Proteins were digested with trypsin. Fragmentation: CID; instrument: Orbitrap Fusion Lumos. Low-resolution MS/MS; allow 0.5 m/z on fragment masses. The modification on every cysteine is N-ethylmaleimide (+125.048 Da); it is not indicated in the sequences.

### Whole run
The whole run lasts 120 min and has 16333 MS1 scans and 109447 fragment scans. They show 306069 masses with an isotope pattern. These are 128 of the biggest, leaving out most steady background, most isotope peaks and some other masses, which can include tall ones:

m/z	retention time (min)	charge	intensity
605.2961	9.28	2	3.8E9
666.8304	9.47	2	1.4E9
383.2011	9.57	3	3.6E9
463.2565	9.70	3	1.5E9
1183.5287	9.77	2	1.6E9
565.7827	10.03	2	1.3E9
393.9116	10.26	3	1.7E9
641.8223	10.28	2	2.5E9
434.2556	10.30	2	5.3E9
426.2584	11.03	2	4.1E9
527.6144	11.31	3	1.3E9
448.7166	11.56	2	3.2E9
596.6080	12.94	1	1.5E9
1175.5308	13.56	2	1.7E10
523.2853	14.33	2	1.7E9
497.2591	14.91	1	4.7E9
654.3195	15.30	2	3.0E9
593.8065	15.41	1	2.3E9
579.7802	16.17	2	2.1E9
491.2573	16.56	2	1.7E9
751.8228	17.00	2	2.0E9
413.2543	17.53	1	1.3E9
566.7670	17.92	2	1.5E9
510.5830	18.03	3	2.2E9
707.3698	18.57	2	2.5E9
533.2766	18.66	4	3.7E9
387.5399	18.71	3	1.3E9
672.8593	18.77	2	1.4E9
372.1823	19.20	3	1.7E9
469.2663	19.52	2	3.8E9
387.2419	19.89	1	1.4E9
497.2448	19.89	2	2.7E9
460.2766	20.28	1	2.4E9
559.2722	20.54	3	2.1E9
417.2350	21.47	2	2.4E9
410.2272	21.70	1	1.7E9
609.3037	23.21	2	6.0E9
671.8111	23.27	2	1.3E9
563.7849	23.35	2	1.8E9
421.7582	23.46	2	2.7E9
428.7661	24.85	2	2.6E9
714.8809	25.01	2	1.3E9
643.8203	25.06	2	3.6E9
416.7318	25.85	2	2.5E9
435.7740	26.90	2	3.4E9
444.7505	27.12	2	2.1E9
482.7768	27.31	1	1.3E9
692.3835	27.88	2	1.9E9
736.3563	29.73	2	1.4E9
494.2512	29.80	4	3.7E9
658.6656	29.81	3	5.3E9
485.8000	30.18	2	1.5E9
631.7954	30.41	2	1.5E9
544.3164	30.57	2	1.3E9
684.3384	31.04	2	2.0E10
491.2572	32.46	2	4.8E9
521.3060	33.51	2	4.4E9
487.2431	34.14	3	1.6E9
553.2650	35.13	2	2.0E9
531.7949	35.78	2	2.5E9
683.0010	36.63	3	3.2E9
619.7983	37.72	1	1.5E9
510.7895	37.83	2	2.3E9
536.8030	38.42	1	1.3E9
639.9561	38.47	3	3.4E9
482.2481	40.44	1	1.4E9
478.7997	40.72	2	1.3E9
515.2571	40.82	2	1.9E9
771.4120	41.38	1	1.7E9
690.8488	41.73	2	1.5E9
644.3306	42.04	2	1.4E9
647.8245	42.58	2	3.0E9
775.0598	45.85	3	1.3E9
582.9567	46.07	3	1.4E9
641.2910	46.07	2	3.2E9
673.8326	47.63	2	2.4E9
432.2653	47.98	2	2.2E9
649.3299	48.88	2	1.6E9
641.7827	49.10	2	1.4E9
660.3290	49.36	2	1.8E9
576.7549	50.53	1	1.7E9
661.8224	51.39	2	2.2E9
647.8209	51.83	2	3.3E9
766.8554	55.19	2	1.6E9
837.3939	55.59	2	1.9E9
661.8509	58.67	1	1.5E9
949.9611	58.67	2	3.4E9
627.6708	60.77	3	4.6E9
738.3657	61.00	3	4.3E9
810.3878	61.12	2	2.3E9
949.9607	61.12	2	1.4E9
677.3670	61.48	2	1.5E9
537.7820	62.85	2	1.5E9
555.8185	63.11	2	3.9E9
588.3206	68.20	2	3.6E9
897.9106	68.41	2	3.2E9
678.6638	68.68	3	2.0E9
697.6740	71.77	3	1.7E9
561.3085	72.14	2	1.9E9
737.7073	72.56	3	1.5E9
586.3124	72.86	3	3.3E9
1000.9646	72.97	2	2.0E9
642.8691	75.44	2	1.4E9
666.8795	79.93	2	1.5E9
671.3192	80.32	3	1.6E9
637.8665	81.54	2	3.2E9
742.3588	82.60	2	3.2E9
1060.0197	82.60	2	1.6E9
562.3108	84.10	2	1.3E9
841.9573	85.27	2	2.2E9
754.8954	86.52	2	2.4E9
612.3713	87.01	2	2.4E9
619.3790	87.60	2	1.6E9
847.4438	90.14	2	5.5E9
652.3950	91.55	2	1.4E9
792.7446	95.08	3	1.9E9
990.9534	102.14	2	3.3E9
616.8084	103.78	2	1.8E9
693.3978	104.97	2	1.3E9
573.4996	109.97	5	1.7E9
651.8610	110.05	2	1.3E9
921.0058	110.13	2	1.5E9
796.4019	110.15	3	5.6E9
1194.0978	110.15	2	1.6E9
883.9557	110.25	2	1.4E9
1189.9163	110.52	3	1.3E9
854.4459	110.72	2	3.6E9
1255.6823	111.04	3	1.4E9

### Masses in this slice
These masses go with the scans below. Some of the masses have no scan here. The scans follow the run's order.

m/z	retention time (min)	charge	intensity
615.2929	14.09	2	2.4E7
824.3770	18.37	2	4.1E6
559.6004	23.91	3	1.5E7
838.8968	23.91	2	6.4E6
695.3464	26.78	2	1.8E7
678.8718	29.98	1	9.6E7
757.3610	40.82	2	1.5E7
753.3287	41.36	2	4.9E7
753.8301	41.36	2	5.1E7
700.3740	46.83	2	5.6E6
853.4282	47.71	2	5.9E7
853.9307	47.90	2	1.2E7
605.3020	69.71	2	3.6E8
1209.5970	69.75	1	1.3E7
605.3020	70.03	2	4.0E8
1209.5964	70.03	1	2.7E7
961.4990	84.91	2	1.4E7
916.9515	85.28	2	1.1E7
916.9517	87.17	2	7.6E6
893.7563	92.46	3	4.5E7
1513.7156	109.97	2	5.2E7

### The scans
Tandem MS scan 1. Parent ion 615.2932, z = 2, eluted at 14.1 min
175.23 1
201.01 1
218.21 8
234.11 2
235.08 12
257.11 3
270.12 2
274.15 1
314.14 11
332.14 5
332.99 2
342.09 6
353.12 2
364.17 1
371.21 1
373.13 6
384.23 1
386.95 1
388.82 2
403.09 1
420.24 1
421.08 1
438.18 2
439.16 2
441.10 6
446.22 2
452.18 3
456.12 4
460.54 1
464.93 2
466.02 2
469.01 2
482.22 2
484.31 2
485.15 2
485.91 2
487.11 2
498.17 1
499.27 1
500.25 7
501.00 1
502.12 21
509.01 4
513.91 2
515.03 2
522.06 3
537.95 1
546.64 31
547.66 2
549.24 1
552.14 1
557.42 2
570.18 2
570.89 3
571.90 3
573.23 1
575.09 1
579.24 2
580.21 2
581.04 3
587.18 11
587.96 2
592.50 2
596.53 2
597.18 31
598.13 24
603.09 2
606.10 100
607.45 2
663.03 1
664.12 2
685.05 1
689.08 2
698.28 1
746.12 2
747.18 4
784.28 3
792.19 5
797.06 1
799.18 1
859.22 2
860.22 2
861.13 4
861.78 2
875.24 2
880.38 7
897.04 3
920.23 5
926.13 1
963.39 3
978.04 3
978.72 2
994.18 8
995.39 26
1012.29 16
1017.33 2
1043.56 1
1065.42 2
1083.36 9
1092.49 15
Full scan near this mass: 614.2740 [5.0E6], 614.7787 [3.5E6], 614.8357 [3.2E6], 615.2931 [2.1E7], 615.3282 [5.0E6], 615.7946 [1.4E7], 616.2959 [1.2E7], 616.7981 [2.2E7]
Best match: HPDSEAFIDAK
Chance of being right: 0.99
Other contenders: none
Ion assignments: 218.21: y2 | 446.22: y4 | 880.38: y8 | 995.39: y9 | 1092.49: y10 | 546.64: y10 2+ | 235.08: b2 | 784.28: b7 | 1012.29: b9 | 1083.36: b10 | 332.14: b3-H2O | 1065.42: b10-H2O | 606.10: p-H2O 2+

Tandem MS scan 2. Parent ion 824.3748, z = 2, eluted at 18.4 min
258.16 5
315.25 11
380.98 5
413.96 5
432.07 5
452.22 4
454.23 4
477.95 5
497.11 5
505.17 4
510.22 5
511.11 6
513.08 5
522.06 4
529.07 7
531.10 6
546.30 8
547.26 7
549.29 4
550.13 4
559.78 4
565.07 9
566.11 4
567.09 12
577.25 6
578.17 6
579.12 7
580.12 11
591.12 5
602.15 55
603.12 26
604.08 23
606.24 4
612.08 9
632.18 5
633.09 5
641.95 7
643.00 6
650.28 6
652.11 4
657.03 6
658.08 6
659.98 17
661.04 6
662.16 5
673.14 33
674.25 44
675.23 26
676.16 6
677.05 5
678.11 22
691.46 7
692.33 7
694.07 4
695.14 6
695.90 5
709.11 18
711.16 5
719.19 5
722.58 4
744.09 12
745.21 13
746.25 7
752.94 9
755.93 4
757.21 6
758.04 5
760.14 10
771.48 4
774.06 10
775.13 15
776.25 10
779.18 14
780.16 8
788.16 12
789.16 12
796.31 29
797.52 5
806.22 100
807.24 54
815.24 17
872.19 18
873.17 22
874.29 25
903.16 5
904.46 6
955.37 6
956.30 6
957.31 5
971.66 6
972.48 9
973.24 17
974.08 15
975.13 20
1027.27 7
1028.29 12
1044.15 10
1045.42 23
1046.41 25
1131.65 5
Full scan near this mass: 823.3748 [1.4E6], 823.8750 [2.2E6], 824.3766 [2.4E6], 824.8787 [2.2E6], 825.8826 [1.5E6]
Best match: DGSADASAVGAAAPNTDR picked at isotope +2
Chance of being right: 0.99
Other contenders: none
Ion assignments: 505.17: y4 | 602.15: y5 | 673.14: y6 | 744.09: y7 | 815.24: y8 | 872.19: y9 | 565.07: y12 2+ | 604.08: b7 | 774.06: b9 | 973.24: b12 | 657.03: b8-H2O | 874.29: a11 | 603.12: y5 isotope

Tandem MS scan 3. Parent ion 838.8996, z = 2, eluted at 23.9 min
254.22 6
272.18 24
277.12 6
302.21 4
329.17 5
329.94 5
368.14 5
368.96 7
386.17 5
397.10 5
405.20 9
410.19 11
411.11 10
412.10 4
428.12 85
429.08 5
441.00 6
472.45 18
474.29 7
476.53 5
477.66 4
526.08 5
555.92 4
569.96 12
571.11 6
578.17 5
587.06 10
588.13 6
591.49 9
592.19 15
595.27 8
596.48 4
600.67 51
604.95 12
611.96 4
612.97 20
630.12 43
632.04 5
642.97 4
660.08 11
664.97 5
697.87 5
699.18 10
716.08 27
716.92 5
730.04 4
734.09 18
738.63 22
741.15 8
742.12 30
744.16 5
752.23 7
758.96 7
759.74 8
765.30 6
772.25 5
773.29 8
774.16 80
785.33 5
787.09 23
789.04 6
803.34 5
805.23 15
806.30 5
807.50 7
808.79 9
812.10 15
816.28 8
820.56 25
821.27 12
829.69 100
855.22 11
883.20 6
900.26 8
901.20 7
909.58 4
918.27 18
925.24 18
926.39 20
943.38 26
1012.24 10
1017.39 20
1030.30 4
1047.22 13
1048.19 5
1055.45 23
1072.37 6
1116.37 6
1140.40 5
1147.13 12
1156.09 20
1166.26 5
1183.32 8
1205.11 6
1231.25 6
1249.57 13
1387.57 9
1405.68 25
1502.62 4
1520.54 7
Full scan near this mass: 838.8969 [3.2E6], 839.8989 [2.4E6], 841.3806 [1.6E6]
Best match: EAFEQEAIESN(deam)RPR
Chance of being right: 0.99
Other contenders: none
Ion assignments: 272.18: y2 | 428.12: y3 | 630.12: y5 | 943.38: y8 | 472.45: y8 2+ | 1072.37: y9 | 600.67: y10 2+ | 774.16: y13 2+ | 604.95: b5 | 734.09: b6 | 805.23: b7 | 918.27: b8 | 1047.22: b9 | 1249.57: b11 | 1405.68: b12 | 1502.62: b13 | 410.19: y3-H2O | 526.08: y4-NH3 | 741.15: y6-H2O | 855.22: y7-NH3 | 926.39: y8-NH3 | 1055.45: y9-NH3 | 329.94: b3-H2O | 587.06: b5-H2O | 716.08: b6-H2O | 787.09: b7-H2O | 900.26: b8-H2O | 1030.30: b9-NH3 | 1116.37: b10-H2O | 1231.25: b11-H2O | 1387.57: b12-H2O | 829.69: p-H2O 2+ | 429.08: y3 isotope | 716.92: b6-H2O isotope | 806.30: b7 isotope | 1048.19: b9 isotope

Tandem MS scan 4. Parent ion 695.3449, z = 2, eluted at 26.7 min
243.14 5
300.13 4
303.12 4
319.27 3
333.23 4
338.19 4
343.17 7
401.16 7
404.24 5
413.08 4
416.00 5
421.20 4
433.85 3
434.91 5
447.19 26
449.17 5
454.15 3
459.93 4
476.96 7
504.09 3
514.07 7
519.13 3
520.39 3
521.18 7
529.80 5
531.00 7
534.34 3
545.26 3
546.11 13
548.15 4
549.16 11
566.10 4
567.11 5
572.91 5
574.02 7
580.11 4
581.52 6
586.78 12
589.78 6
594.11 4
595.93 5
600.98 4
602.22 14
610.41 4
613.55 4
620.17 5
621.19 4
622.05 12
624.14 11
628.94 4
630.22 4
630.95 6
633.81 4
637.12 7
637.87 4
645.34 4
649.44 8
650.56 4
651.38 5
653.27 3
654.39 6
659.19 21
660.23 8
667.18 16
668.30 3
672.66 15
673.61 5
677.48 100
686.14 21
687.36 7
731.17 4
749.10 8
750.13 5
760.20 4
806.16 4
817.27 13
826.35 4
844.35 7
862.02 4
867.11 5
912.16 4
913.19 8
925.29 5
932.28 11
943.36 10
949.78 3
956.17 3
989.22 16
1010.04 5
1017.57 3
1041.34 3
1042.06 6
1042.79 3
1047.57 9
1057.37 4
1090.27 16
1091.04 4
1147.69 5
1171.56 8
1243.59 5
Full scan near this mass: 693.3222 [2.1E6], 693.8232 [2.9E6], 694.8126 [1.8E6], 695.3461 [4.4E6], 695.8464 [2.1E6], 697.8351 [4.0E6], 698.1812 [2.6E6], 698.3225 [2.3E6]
Best match: GEITGDGTLVNADK
Chance of being right: 0.99
Other contenders: none
Ion assignments: 447.19: y4 | 546.11: y5 | 659.19: y6 | 760.20: y7 | 817.27: y8 | 932.28: y9 | 989.22: y10 | 1090.27: y11 | 602.22: y12 2+ | 667.18: y13 2+ | 300.13: b3 | 630.22: b7 | 731.17: b8 | 844.35: b9 | 943.36: b10 | 1057.37: b11 | 925.29: b10-H2O | 686.14: p-H2O 2+ | 660.23: y6 isotope

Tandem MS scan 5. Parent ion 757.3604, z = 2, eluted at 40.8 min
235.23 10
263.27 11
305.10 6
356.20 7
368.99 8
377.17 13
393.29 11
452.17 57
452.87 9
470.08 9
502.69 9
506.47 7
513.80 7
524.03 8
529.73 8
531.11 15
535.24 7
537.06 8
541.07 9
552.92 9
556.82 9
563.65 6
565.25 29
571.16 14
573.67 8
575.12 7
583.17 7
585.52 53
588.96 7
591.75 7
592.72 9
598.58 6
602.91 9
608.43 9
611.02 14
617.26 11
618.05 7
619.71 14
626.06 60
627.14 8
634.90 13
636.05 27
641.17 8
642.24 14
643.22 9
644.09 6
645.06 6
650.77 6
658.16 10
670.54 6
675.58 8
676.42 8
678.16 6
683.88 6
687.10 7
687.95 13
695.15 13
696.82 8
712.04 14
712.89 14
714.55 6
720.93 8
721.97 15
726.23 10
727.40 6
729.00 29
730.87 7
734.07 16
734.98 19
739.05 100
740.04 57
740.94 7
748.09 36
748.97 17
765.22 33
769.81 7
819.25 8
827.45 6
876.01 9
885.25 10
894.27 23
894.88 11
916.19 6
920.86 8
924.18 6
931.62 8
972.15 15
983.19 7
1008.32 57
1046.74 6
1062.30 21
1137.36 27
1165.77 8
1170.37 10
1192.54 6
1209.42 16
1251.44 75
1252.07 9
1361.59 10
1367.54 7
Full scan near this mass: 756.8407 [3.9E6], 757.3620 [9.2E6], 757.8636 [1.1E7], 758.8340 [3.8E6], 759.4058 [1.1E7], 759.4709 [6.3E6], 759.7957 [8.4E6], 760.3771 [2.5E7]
Best match: YVNENEEAIFGTK
Chance of being right: 0.99
Other contenders: none
Ion assignments: 305.10: y3 | 452.17: y4 | 565.25: y5 | 765.22: y7 | 894.27: y8 | 1008.32: y9 | 1137.36: y10 | 1251.44: y11 | 626.06: y11 2+ | 1062.30: b9 | 1209.42: b10 | 1367.54: b12 | 748.09: p-H2O 2+

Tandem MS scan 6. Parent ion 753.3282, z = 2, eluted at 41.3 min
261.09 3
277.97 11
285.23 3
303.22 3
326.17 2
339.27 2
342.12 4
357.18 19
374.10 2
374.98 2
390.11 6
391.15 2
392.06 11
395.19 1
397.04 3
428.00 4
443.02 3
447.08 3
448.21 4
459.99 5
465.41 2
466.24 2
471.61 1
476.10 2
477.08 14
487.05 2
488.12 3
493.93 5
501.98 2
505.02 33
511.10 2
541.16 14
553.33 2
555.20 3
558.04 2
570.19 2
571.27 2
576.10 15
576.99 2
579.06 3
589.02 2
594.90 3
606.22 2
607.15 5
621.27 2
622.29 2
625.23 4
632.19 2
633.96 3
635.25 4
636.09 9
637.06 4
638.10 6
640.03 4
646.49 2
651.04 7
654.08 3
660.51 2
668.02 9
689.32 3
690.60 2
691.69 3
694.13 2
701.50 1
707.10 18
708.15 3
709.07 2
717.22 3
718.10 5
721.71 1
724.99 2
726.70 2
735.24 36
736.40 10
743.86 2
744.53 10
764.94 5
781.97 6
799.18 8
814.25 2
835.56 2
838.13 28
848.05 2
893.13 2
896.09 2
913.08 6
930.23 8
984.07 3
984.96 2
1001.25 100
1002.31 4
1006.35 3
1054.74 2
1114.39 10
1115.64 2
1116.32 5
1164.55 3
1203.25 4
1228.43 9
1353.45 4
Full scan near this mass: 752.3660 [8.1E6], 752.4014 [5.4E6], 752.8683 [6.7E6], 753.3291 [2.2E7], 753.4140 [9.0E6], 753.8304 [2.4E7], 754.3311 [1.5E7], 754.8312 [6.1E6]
Best match: YNNIYMMADSGAR
Chance of being right: 0.99
Other contenders: none
Ion assignments: 390.11: y4 | 576.10: y6 | 707.10: y7 | 838.13: y8 | 1001.25: y9 | 1114.39: y10 | 1228.43: y11 | 277.97: b2 | 392.06: b3 | 668.02: b5 | 799.18: b6 | 930.23: b7 | 1116.32: b9 | 1203.25: b10 | 651.04: b5-NH3 | 477.08: a4 | 505.02: y5 or b4 | 391.15: y4 isotope | 576.99: y6 isotope | 708.15: y7 isotope | 1002.31: y9 isotope

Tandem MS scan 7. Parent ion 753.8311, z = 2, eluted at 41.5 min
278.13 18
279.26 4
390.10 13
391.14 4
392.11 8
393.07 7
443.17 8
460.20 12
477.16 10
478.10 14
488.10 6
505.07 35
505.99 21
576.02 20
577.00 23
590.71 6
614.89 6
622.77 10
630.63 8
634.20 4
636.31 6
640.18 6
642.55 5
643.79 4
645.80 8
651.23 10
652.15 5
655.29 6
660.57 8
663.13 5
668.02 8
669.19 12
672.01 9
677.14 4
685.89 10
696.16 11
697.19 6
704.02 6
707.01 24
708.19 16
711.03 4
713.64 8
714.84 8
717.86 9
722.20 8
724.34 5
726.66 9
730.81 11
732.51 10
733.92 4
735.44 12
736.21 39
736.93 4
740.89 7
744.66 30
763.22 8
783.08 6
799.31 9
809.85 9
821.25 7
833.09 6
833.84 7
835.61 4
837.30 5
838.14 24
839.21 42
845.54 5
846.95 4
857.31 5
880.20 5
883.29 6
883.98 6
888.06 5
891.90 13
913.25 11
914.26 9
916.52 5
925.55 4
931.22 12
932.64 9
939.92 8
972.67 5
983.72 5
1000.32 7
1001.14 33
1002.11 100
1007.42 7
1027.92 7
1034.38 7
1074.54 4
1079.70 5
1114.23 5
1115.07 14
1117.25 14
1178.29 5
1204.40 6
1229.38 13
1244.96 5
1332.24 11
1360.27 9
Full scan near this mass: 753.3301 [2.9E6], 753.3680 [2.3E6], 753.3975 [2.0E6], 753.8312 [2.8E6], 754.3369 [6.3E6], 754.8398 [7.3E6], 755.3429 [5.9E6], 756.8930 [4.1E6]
Best match: YNNIYMMADSGAR picked at isotope +1
Chance of being right: 0.65
Other contenders: YNN(deam)IYMMADSGAR, 0.30
Either deamidation, or the instrument picked a heavier isotope.
Ion assignments for the leading candidate: 390.10: y4 | 576.02: y6 | 707.01: y7 | 838.14: y8 | 1001.14: y9 | 1114.23: y10 | 278.13: b2 | 392.11: b3 | 668.02: b5 | 799.31: b6 | 651.23: b5-NH3 | 913.25: b7-NH3 | 477.16: a4 | 640.18: a5 | 505.07: y5 or b4 | 391.14: y4 isotope | 652.15: b5-NH3 isotope

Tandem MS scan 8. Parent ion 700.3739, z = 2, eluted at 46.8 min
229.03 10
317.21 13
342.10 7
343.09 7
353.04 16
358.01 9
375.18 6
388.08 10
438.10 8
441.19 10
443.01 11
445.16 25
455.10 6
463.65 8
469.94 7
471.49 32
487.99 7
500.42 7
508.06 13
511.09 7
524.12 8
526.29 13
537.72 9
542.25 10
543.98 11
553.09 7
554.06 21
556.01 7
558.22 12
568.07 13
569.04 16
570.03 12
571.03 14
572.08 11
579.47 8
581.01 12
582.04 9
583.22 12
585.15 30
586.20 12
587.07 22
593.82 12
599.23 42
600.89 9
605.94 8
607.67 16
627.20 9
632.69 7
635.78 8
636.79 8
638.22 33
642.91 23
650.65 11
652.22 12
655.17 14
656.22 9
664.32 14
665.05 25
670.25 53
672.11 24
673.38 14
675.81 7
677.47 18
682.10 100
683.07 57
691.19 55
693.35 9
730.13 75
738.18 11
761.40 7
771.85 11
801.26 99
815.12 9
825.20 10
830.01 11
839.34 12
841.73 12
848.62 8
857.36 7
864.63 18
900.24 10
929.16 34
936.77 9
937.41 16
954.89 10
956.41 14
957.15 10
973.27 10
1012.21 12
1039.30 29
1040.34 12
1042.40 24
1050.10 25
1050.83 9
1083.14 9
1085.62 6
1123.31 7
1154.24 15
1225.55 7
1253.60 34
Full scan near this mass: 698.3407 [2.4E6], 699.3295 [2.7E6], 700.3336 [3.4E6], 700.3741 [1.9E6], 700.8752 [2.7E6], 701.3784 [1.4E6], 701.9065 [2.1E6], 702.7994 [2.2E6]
Best match: VEELQAGDIGAAVK
Chance of being right: 0.99
Other contenders: none
Ion assignments: 317.21: y3 | 388.08: y4 | 445.16: y5 | 558.22: y6 | 673.38: y7 | 730.13: y8 | 801.26: y9 | 929.16: y10 | 1042.40: y11 | 229.03: b2 | 358.01: b3 | 599.23: b5 | 670.25: b6 | 1012.21: b10 | 1253.60: b13 | 652.22: b6-H2O | 825.20: b8-NH3 | 937.41: b9-H2O | 1225.55: a13 | 691.19: p-H2O 2+

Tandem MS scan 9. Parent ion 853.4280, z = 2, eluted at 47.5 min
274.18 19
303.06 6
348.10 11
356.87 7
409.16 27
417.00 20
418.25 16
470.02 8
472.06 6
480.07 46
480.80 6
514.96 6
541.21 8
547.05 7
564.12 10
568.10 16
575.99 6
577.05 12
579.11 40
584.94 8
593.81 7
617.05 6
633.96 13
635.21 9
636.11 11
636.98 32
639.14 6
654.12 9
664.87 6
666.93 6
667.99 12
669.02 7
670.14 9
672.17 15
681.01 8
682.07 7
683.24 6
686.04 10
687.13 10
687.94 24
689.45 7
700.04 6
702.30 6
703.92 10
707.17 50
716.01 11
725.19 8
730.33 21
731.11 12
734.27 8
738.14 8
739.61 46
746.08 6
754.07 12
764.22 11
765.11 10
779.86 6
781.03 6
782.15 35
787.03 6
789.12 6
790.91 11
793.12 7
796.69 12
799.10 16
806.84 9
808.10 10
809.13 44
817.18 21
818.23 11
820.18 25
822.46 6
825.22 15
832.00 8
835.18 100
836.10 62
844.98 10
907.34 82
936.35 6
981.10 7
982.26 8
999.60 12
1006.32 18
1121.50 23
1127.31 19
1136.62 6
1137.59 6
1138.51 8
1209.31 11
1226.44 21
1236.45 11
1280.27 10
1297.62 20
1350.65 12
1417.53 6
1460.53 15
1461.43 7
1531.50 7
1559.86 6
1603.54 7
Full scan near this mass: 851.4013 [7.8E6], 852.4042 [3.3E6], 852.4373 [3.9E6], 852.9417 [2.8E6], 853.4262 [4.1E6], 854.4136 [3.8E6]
Best match: INQNDDVSLQVAYAR
Chance of being right: 0.99
Other contenders: none
Ion assignments: 409.16: y3 | 480.07: y4 | 579.11: y5 | 707.17: y6 | 820.18: y7 | 907.34: y8 | 1006.32: y9 | 1121.50: y10 | 1236.45: y11 | 1350.65: y12 | 739.61: y13 2+ | 796.69: y14 2+ | 470.02: b4 | 584.94: b5 | 700.04: b6 | 799.10: b7 | 1127.31: b10 | 1226.44: b11 | 1297.62: b12 | 1460.53: b13 | 1531.50: b14 | 568.10: b5-NH3 | 782.15: b7-NH3 | 982.26: b9-NH3 | 1209.31: b11-NH3 | 672.17: a6

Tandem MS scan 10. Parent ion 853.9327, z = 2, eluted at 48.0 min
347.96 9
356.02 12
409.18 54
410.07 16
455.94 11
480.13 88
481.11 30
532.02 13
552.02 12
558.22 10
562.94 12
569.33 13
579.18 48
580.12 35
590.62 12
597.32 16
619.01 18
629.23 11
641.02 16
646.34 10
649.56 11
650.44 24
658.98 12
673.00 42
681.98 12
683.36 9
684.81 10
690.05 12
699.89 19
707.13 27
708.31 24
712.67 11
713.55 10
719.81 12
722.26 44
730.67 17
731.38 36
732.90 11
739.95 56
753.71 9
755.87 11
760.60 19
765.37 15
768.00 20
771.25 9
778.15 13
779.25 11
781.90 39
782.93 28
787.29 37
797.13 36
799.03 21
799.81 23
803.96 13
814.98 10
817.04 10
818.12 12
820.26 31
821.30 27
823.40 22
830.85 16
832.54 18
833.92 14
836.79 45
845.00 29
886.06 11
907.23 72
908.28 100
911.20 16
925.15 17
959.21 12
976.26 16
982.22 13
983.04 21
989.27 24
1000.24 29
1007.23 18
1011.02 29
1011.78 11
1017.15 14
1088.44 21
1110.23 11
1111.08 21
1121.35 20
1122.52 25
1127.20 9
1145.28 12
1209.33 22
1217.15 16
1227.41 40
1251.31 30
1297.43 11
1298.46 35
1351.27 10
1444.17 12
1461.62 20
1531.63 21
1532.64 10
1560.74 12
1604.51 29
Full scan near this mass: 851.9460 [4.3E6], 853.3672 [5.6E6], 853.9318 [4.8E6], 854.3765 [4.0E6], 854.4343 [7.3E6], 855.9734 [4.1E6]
Best match: INQNDDVSLQVAYAR picked at isotope +1
Chance of being right: 0.60
Other contenders: INQNDDVSLQ(deam)VAYAR, 0.30
Either deamidation, or the instrument picked a heavier isotope.
Ion assignments for the leading candidate: 409.18: y3 | 480.13: y4 | 579.18: y5 | 707.13: y6 | 820.26: y7 | 907.23: y8 | 1121.35: y10 | 739.95: y13 2+ | 797.13: y14 2+ | 356.02: b3 | 799.03: b7 | 886.06: b8 | 1127.20: b10 | 1297.43: b12 | 1531.63: b14 | 681.98: b6-H2O | 982.22: b9-NH3 | 1209.33: b11-NH3 | 410.07: y3 isotope | 481.11: y4 isotope | 1532.64: b14 isotope

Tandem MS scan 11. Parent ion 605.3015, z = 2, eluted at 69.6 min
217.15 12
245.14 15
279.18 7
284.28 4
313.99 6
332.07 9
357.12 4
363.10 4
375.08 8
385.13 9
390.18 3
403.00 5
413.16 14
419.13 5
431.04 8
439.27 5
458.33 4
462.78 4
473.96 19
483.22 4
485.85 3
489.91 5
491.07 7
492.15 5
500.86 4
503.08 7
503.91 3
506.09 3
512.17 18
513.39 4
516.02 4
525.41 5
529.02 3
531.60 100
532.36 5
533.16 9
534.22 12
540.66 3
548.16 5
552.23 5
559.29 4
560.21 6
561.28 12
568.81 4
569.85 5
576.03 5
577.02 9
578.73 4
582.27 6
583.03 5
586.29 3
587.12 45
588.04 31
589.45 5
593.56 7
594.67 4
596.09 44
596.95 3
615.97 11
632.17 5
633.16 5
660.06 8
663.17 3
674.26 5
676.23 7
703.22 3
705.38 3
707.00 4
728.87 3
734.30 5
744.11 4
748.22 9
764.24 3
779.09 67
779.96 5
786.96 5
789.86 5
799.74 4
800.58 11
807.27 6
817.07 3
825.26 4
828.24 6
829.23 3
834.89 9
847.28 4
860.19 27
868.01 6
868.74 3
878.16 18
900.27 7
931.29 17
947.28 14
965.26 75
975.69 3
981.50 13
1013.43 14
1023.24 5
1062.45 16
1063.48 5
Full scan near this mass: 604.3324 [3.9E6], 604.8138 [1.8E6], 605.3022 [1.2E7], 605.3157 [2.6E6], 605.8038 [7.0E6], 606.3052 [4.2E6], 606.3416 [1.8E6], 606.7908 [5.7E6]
Best match: FPSVYLQCK
Chance of being right: 0.99
Other contenders: none
Ion assignments: 375.08: y2 | 503.08: y3 | 615.97: y4 | 779.09: y5 | 878.16: y6 | 965.26: y7 | 1062.45: y8 | 531.60: y8 2+ | 245.14: b2 | 332.07: b3 | 431.04: b4 | 947.28: y7-H2O | 313.99: b3-H2O | 576.03: b5-H2O | 596.09: p-H2O 2+ | 779.96: y5 isotope | 1063.48: y8 isotope

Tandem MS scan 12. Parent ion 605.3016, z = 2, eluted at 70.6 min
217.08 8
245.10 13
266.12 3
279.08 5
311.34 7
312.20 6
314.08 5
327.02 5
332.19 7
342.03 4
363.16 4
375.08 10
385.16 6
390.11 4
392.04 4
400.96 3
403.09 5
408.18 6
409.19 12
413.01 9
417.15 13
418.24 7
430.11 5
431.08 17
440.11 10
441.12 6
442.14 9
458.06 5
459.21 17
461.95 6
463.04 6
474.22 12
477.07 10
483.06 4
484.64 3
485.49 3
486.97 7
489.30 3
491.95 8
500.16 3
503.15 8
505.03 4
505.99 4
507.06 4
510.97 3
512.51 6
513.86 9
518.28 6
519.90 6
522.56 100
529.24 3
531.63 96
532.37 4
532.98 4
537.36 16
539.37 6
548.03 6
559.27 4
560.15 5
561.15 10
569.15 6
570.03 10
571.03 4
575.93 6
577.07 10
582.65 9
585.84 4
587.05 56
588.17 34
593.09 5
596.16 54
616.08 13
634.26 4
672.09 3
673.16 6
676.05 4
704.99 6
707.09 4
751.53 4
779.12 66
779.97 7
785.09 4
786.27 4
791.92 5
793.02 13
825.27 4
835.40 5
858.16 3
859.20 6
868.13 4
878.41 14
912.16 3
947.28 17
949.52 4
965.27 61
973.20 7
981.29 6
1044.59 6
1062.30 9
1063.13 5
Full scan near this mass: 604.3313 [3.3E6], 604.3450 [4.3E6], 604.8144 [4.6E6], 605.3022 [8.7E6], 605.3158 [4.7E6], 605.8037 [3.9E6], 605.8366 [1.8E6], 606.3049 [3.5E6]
Same precursor as scan 11. The peaks in common include scan 11's y2, y3, y4, y5, y6, y7, y8 and y8 2+.
Best match: FPSVYLQCK
Chance of being right: 0.99
Other contenders: none
Ion assignments: 375.08: y2 | 503.15: y3 | 616.08: y4 | 779.12: y5 | 878.41: y6 | 440.11: y6 2+ | 965.27: y7 | 1062.30: y8 | 531.63: y8 2+ | 245.10: b2 | 431.08: b4 | 835.40: b7 | 947.28: y7-H2O | 474.22: y7-H2O 2+ | 314.08: b3-H2O | 413.01: b4-H2O | 217.08: a2 | 596.16: p-H2O 2+ | 779.97: y5 isotope | 1063.13: y8 isotope

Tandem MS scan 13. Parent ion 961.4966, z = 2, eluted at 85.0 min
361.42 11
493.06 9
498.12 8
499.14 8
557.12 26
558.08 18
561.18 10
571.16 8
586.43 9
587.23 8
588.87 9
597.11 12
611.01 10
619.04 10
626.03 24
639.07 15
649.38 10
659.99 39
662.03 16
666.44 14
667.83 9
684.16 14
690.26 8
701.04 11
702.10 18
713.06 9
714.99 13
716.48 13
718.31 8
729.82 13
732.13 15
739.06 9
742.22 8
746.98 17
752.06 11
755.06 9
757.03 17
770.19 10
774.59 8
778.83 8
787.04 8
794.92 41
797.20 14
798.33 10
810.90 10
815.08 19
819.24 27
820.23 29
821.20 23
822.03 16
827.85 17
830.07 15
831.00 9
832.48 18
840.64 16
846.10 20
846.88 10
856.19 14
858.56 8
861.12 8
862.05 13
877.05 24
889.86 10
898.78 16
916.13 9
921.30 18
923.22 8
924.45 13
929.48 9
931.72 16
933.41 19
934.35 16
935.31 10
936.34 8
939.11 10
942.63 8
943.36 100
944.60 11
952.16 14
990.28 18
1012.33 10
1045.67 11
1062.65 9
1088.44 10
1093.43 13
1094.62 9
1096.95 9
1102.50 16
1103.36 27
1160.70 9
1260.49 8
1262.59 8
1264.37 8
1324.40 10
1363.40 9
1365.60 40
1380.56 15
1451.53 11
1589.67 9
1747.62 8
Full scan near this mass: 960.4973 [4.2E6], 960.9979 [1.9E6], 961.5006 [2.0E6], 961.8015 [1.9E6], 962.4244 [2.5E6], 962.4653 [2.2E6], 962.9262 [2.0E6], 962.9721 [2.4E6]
Best match: unassigned

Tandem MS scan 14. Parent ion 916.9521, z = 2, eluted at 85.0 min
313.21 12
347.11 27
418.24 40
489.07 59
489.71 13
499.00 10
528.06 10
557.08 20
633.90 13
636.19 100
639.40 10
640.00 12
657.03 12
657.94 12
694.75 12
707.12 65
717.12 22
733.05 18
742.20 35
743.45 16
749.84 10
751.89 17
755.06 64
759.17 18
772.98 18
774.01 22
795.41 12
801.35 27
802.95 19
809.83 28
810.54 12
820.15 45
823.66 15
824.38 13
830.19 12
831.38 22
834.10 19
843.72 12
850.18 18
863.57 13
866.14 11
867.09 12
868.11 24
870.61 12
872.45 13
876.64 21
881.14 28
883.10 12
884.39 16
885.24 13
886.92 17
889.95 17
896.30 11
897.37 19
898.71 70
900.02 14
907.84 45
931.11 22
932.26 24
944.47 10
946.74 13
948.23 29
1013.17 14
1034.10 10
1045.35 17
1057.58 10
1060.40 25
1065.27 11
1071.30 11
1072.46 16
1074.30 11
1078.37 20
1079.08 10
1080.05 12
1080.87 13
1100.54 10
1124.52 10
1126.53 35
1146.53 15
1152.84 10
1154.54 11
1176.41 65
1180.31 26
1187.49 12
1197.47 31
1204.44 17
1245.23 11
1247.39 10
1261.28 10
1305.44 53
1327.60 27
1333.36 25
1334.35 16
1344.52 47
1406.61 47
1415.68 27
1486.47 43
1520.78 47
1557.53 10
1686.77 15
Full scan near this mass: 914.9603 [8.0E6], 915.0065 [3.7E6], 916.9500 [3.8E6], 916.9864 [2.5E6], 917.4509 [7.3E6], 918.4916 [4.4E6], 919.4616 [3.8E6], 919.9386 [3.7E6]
Best match: VNVNTECQLAFAAATR
Chance of being right: 0.99
Other contenders: none
Ion assignments: 347.11: y3 | 418.24: y4 | 489.07: y5 | 636.19: y6 | 707.12: y7 | 820.15: y8 | 948.23: y9 | 1176.41: y10 | 1305.44: y11 | 1406.61: y12 | 1520.78: y13 | 810.54: y14 2+ | 313.21: b3 | 528.06: b5 | 657.03: b6 | 1013.17: b8 | 1126.53: b9 | 1197.47: b10 | 1344.52: b11 | 1415.68: b12 | 1486.47: b13 | 1557.53: b14 | 868.11: b7-NH3 | 867.09: b7-H2O or y15 2+ | 907.84: p-H2O 2+

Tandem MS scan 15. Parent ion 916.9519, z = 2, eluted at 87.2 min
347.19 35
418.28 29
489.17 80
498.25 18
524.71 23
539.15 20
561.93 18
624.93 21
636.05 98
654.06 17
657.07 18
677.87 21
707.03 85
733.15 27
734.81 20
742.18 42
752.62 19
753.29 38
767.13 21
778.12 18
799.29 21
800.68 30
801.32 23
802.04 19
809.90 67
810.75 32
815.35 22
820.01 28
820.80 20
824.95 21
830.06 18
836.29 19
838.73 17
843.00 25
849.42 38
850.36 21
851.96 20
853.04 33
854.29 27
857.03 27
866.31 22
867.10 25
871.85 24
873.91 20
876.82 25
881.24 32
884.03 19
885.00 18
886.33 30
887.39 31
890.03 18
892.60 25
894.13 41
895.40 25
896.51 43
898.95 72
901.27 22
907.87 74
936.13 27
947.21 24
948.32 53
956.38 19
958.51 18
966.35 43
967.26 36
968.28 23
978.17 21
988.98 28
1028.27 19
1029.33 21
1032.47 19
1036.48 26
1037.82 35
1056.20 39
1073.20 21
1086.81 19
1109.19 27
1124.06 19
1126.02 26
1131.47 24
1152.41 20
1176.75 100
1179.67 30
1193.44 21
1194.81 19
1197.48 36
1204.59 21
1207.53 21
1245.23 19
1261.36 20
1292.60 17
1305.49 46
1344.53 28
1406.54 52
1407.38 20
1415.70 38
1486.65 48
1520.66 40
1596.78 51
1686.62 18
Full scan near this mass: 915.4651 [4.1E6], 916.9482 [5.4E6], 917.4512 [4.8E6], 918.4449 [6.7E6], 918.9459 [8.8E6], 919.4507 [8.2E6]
The same precursor as scan 14, but 2 min later. Recurring here: that scan's y5, y6, y7, y9, y10, y11, y12 and y13.
Best match: VNVNTECQLAFAAATR
Chance of being right: 0.99
Other contenders: none
Ion assignments: 347.19: y3 | 418.28: y4 | 489.17: y5 | 636.05: y6 | 707.03: y7 | 948.32: y9 | 1176.75: y10 | 1305.49: y11 | 1406.54: y12 | 1520.66: y13 | 657.07: b6 | 1197.48: b10 | 1344.53: b11 | 1415.70: b12 | 1486.65: b13 | 907.87: p-H2O 2+ | 1407.38: y12 isotope

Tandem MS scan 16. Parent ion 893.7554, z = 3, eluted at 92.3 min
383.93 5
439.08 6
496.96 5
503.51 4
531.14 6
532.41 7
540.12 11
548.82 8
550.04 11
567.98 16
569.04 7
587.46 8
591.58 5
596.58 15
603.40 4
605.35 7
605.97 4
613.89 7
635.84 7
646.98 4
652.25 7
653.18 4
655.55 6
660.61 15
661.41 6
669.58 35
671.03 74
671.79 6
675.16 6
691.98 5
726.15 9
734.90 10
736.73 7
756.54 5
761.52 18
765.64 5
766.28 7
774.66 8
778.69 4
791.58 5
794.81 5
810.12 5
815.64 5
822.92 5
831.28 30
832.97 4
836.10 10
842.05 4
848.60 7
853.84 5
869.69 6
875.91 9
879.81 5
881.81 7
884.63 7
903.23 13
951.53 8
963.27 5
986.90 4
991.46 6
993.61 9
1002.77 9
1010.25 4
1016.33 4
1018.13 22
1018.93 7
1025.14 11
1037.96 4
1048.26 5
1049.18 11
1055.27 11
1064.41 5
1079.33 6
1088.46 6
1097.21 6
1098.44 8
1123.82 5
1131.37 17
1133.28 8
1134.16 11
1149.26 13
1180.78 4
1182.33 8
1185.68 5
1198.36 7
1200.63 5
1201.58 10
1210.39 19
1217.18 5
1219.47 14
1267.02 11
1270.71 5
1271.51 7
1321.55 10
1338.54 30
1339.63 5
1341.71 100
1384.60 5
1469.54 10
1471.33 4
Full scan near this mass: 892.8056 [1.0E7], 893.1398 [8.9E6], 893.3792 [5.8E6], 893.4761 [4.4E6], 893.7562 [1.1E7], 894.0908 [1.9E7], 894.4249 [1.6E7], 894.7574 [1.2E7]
Best match: QDLHVSDSQSLQPLLDCGDNEIK
Chance of being right: 0.90
Other contenders: none
Ion assignments: 675.16: y6 | 903.23: y7 | 1131.37: y9 | 1341.71: y11 | 671.03: y11 2+ | 1469.54: y12 | 1010.25: b9 | 1338.54: b12 | 669.58: b12 2+ | 831.28: b15 2+ | 1002.77: b17 2+ | 1079.33: b10-H2O | 596.58: b11-H2O 2+ | 660.61: b12-H2O 2+ | 1201.58: b21-H2O 2+ | 1210.39: b11 or b21 2+ | 1267.02: b22 2+ or y22-H2O 2+ | 1339.63: b12 isotope

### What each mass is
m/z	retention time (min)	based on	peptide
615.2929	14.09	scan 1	HPDSEAFIDAK
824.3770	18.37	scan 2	DGSADASAVGAAAPNTDR picked at isotope +2
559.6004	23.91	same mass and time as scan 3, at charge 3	EAFEQEAIESN(deam)RPR
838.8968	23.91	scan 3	EAFEQEAIESN(deam)RPR
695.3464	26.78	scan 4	GEITGDGTLVNADK
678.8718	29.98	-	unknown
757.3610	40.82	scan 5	YVNENEEAIFGTK
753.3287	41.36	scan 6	YNNIYMMADSGAR
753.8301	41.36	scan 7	YNNIYMMADSGAR picked at isotope +1 (uncertain)
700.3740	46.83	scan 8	VEELQAGDIGAAVK
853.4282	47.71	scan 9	INQNDDVSLQVAYAR
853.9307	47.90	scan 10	INQNDDVSLQVAYAR picked at isotope +1 (uncertain)
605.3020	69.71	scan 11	FPSVYLQCK
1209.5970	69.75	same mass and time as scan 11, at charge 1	FPSVYLQCK
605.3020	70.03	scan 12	FPSVYLQCK
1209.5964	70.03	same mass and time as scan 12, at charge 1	FPSVYLQCK
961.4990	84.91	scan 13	unknown
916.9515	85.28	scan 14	VNVNTECQLAFAAATR
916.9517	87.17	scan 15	VNVNTECQLAFAAATR
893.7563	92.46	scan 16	QDLHVSDSQSLQPLLDCGDNEIK
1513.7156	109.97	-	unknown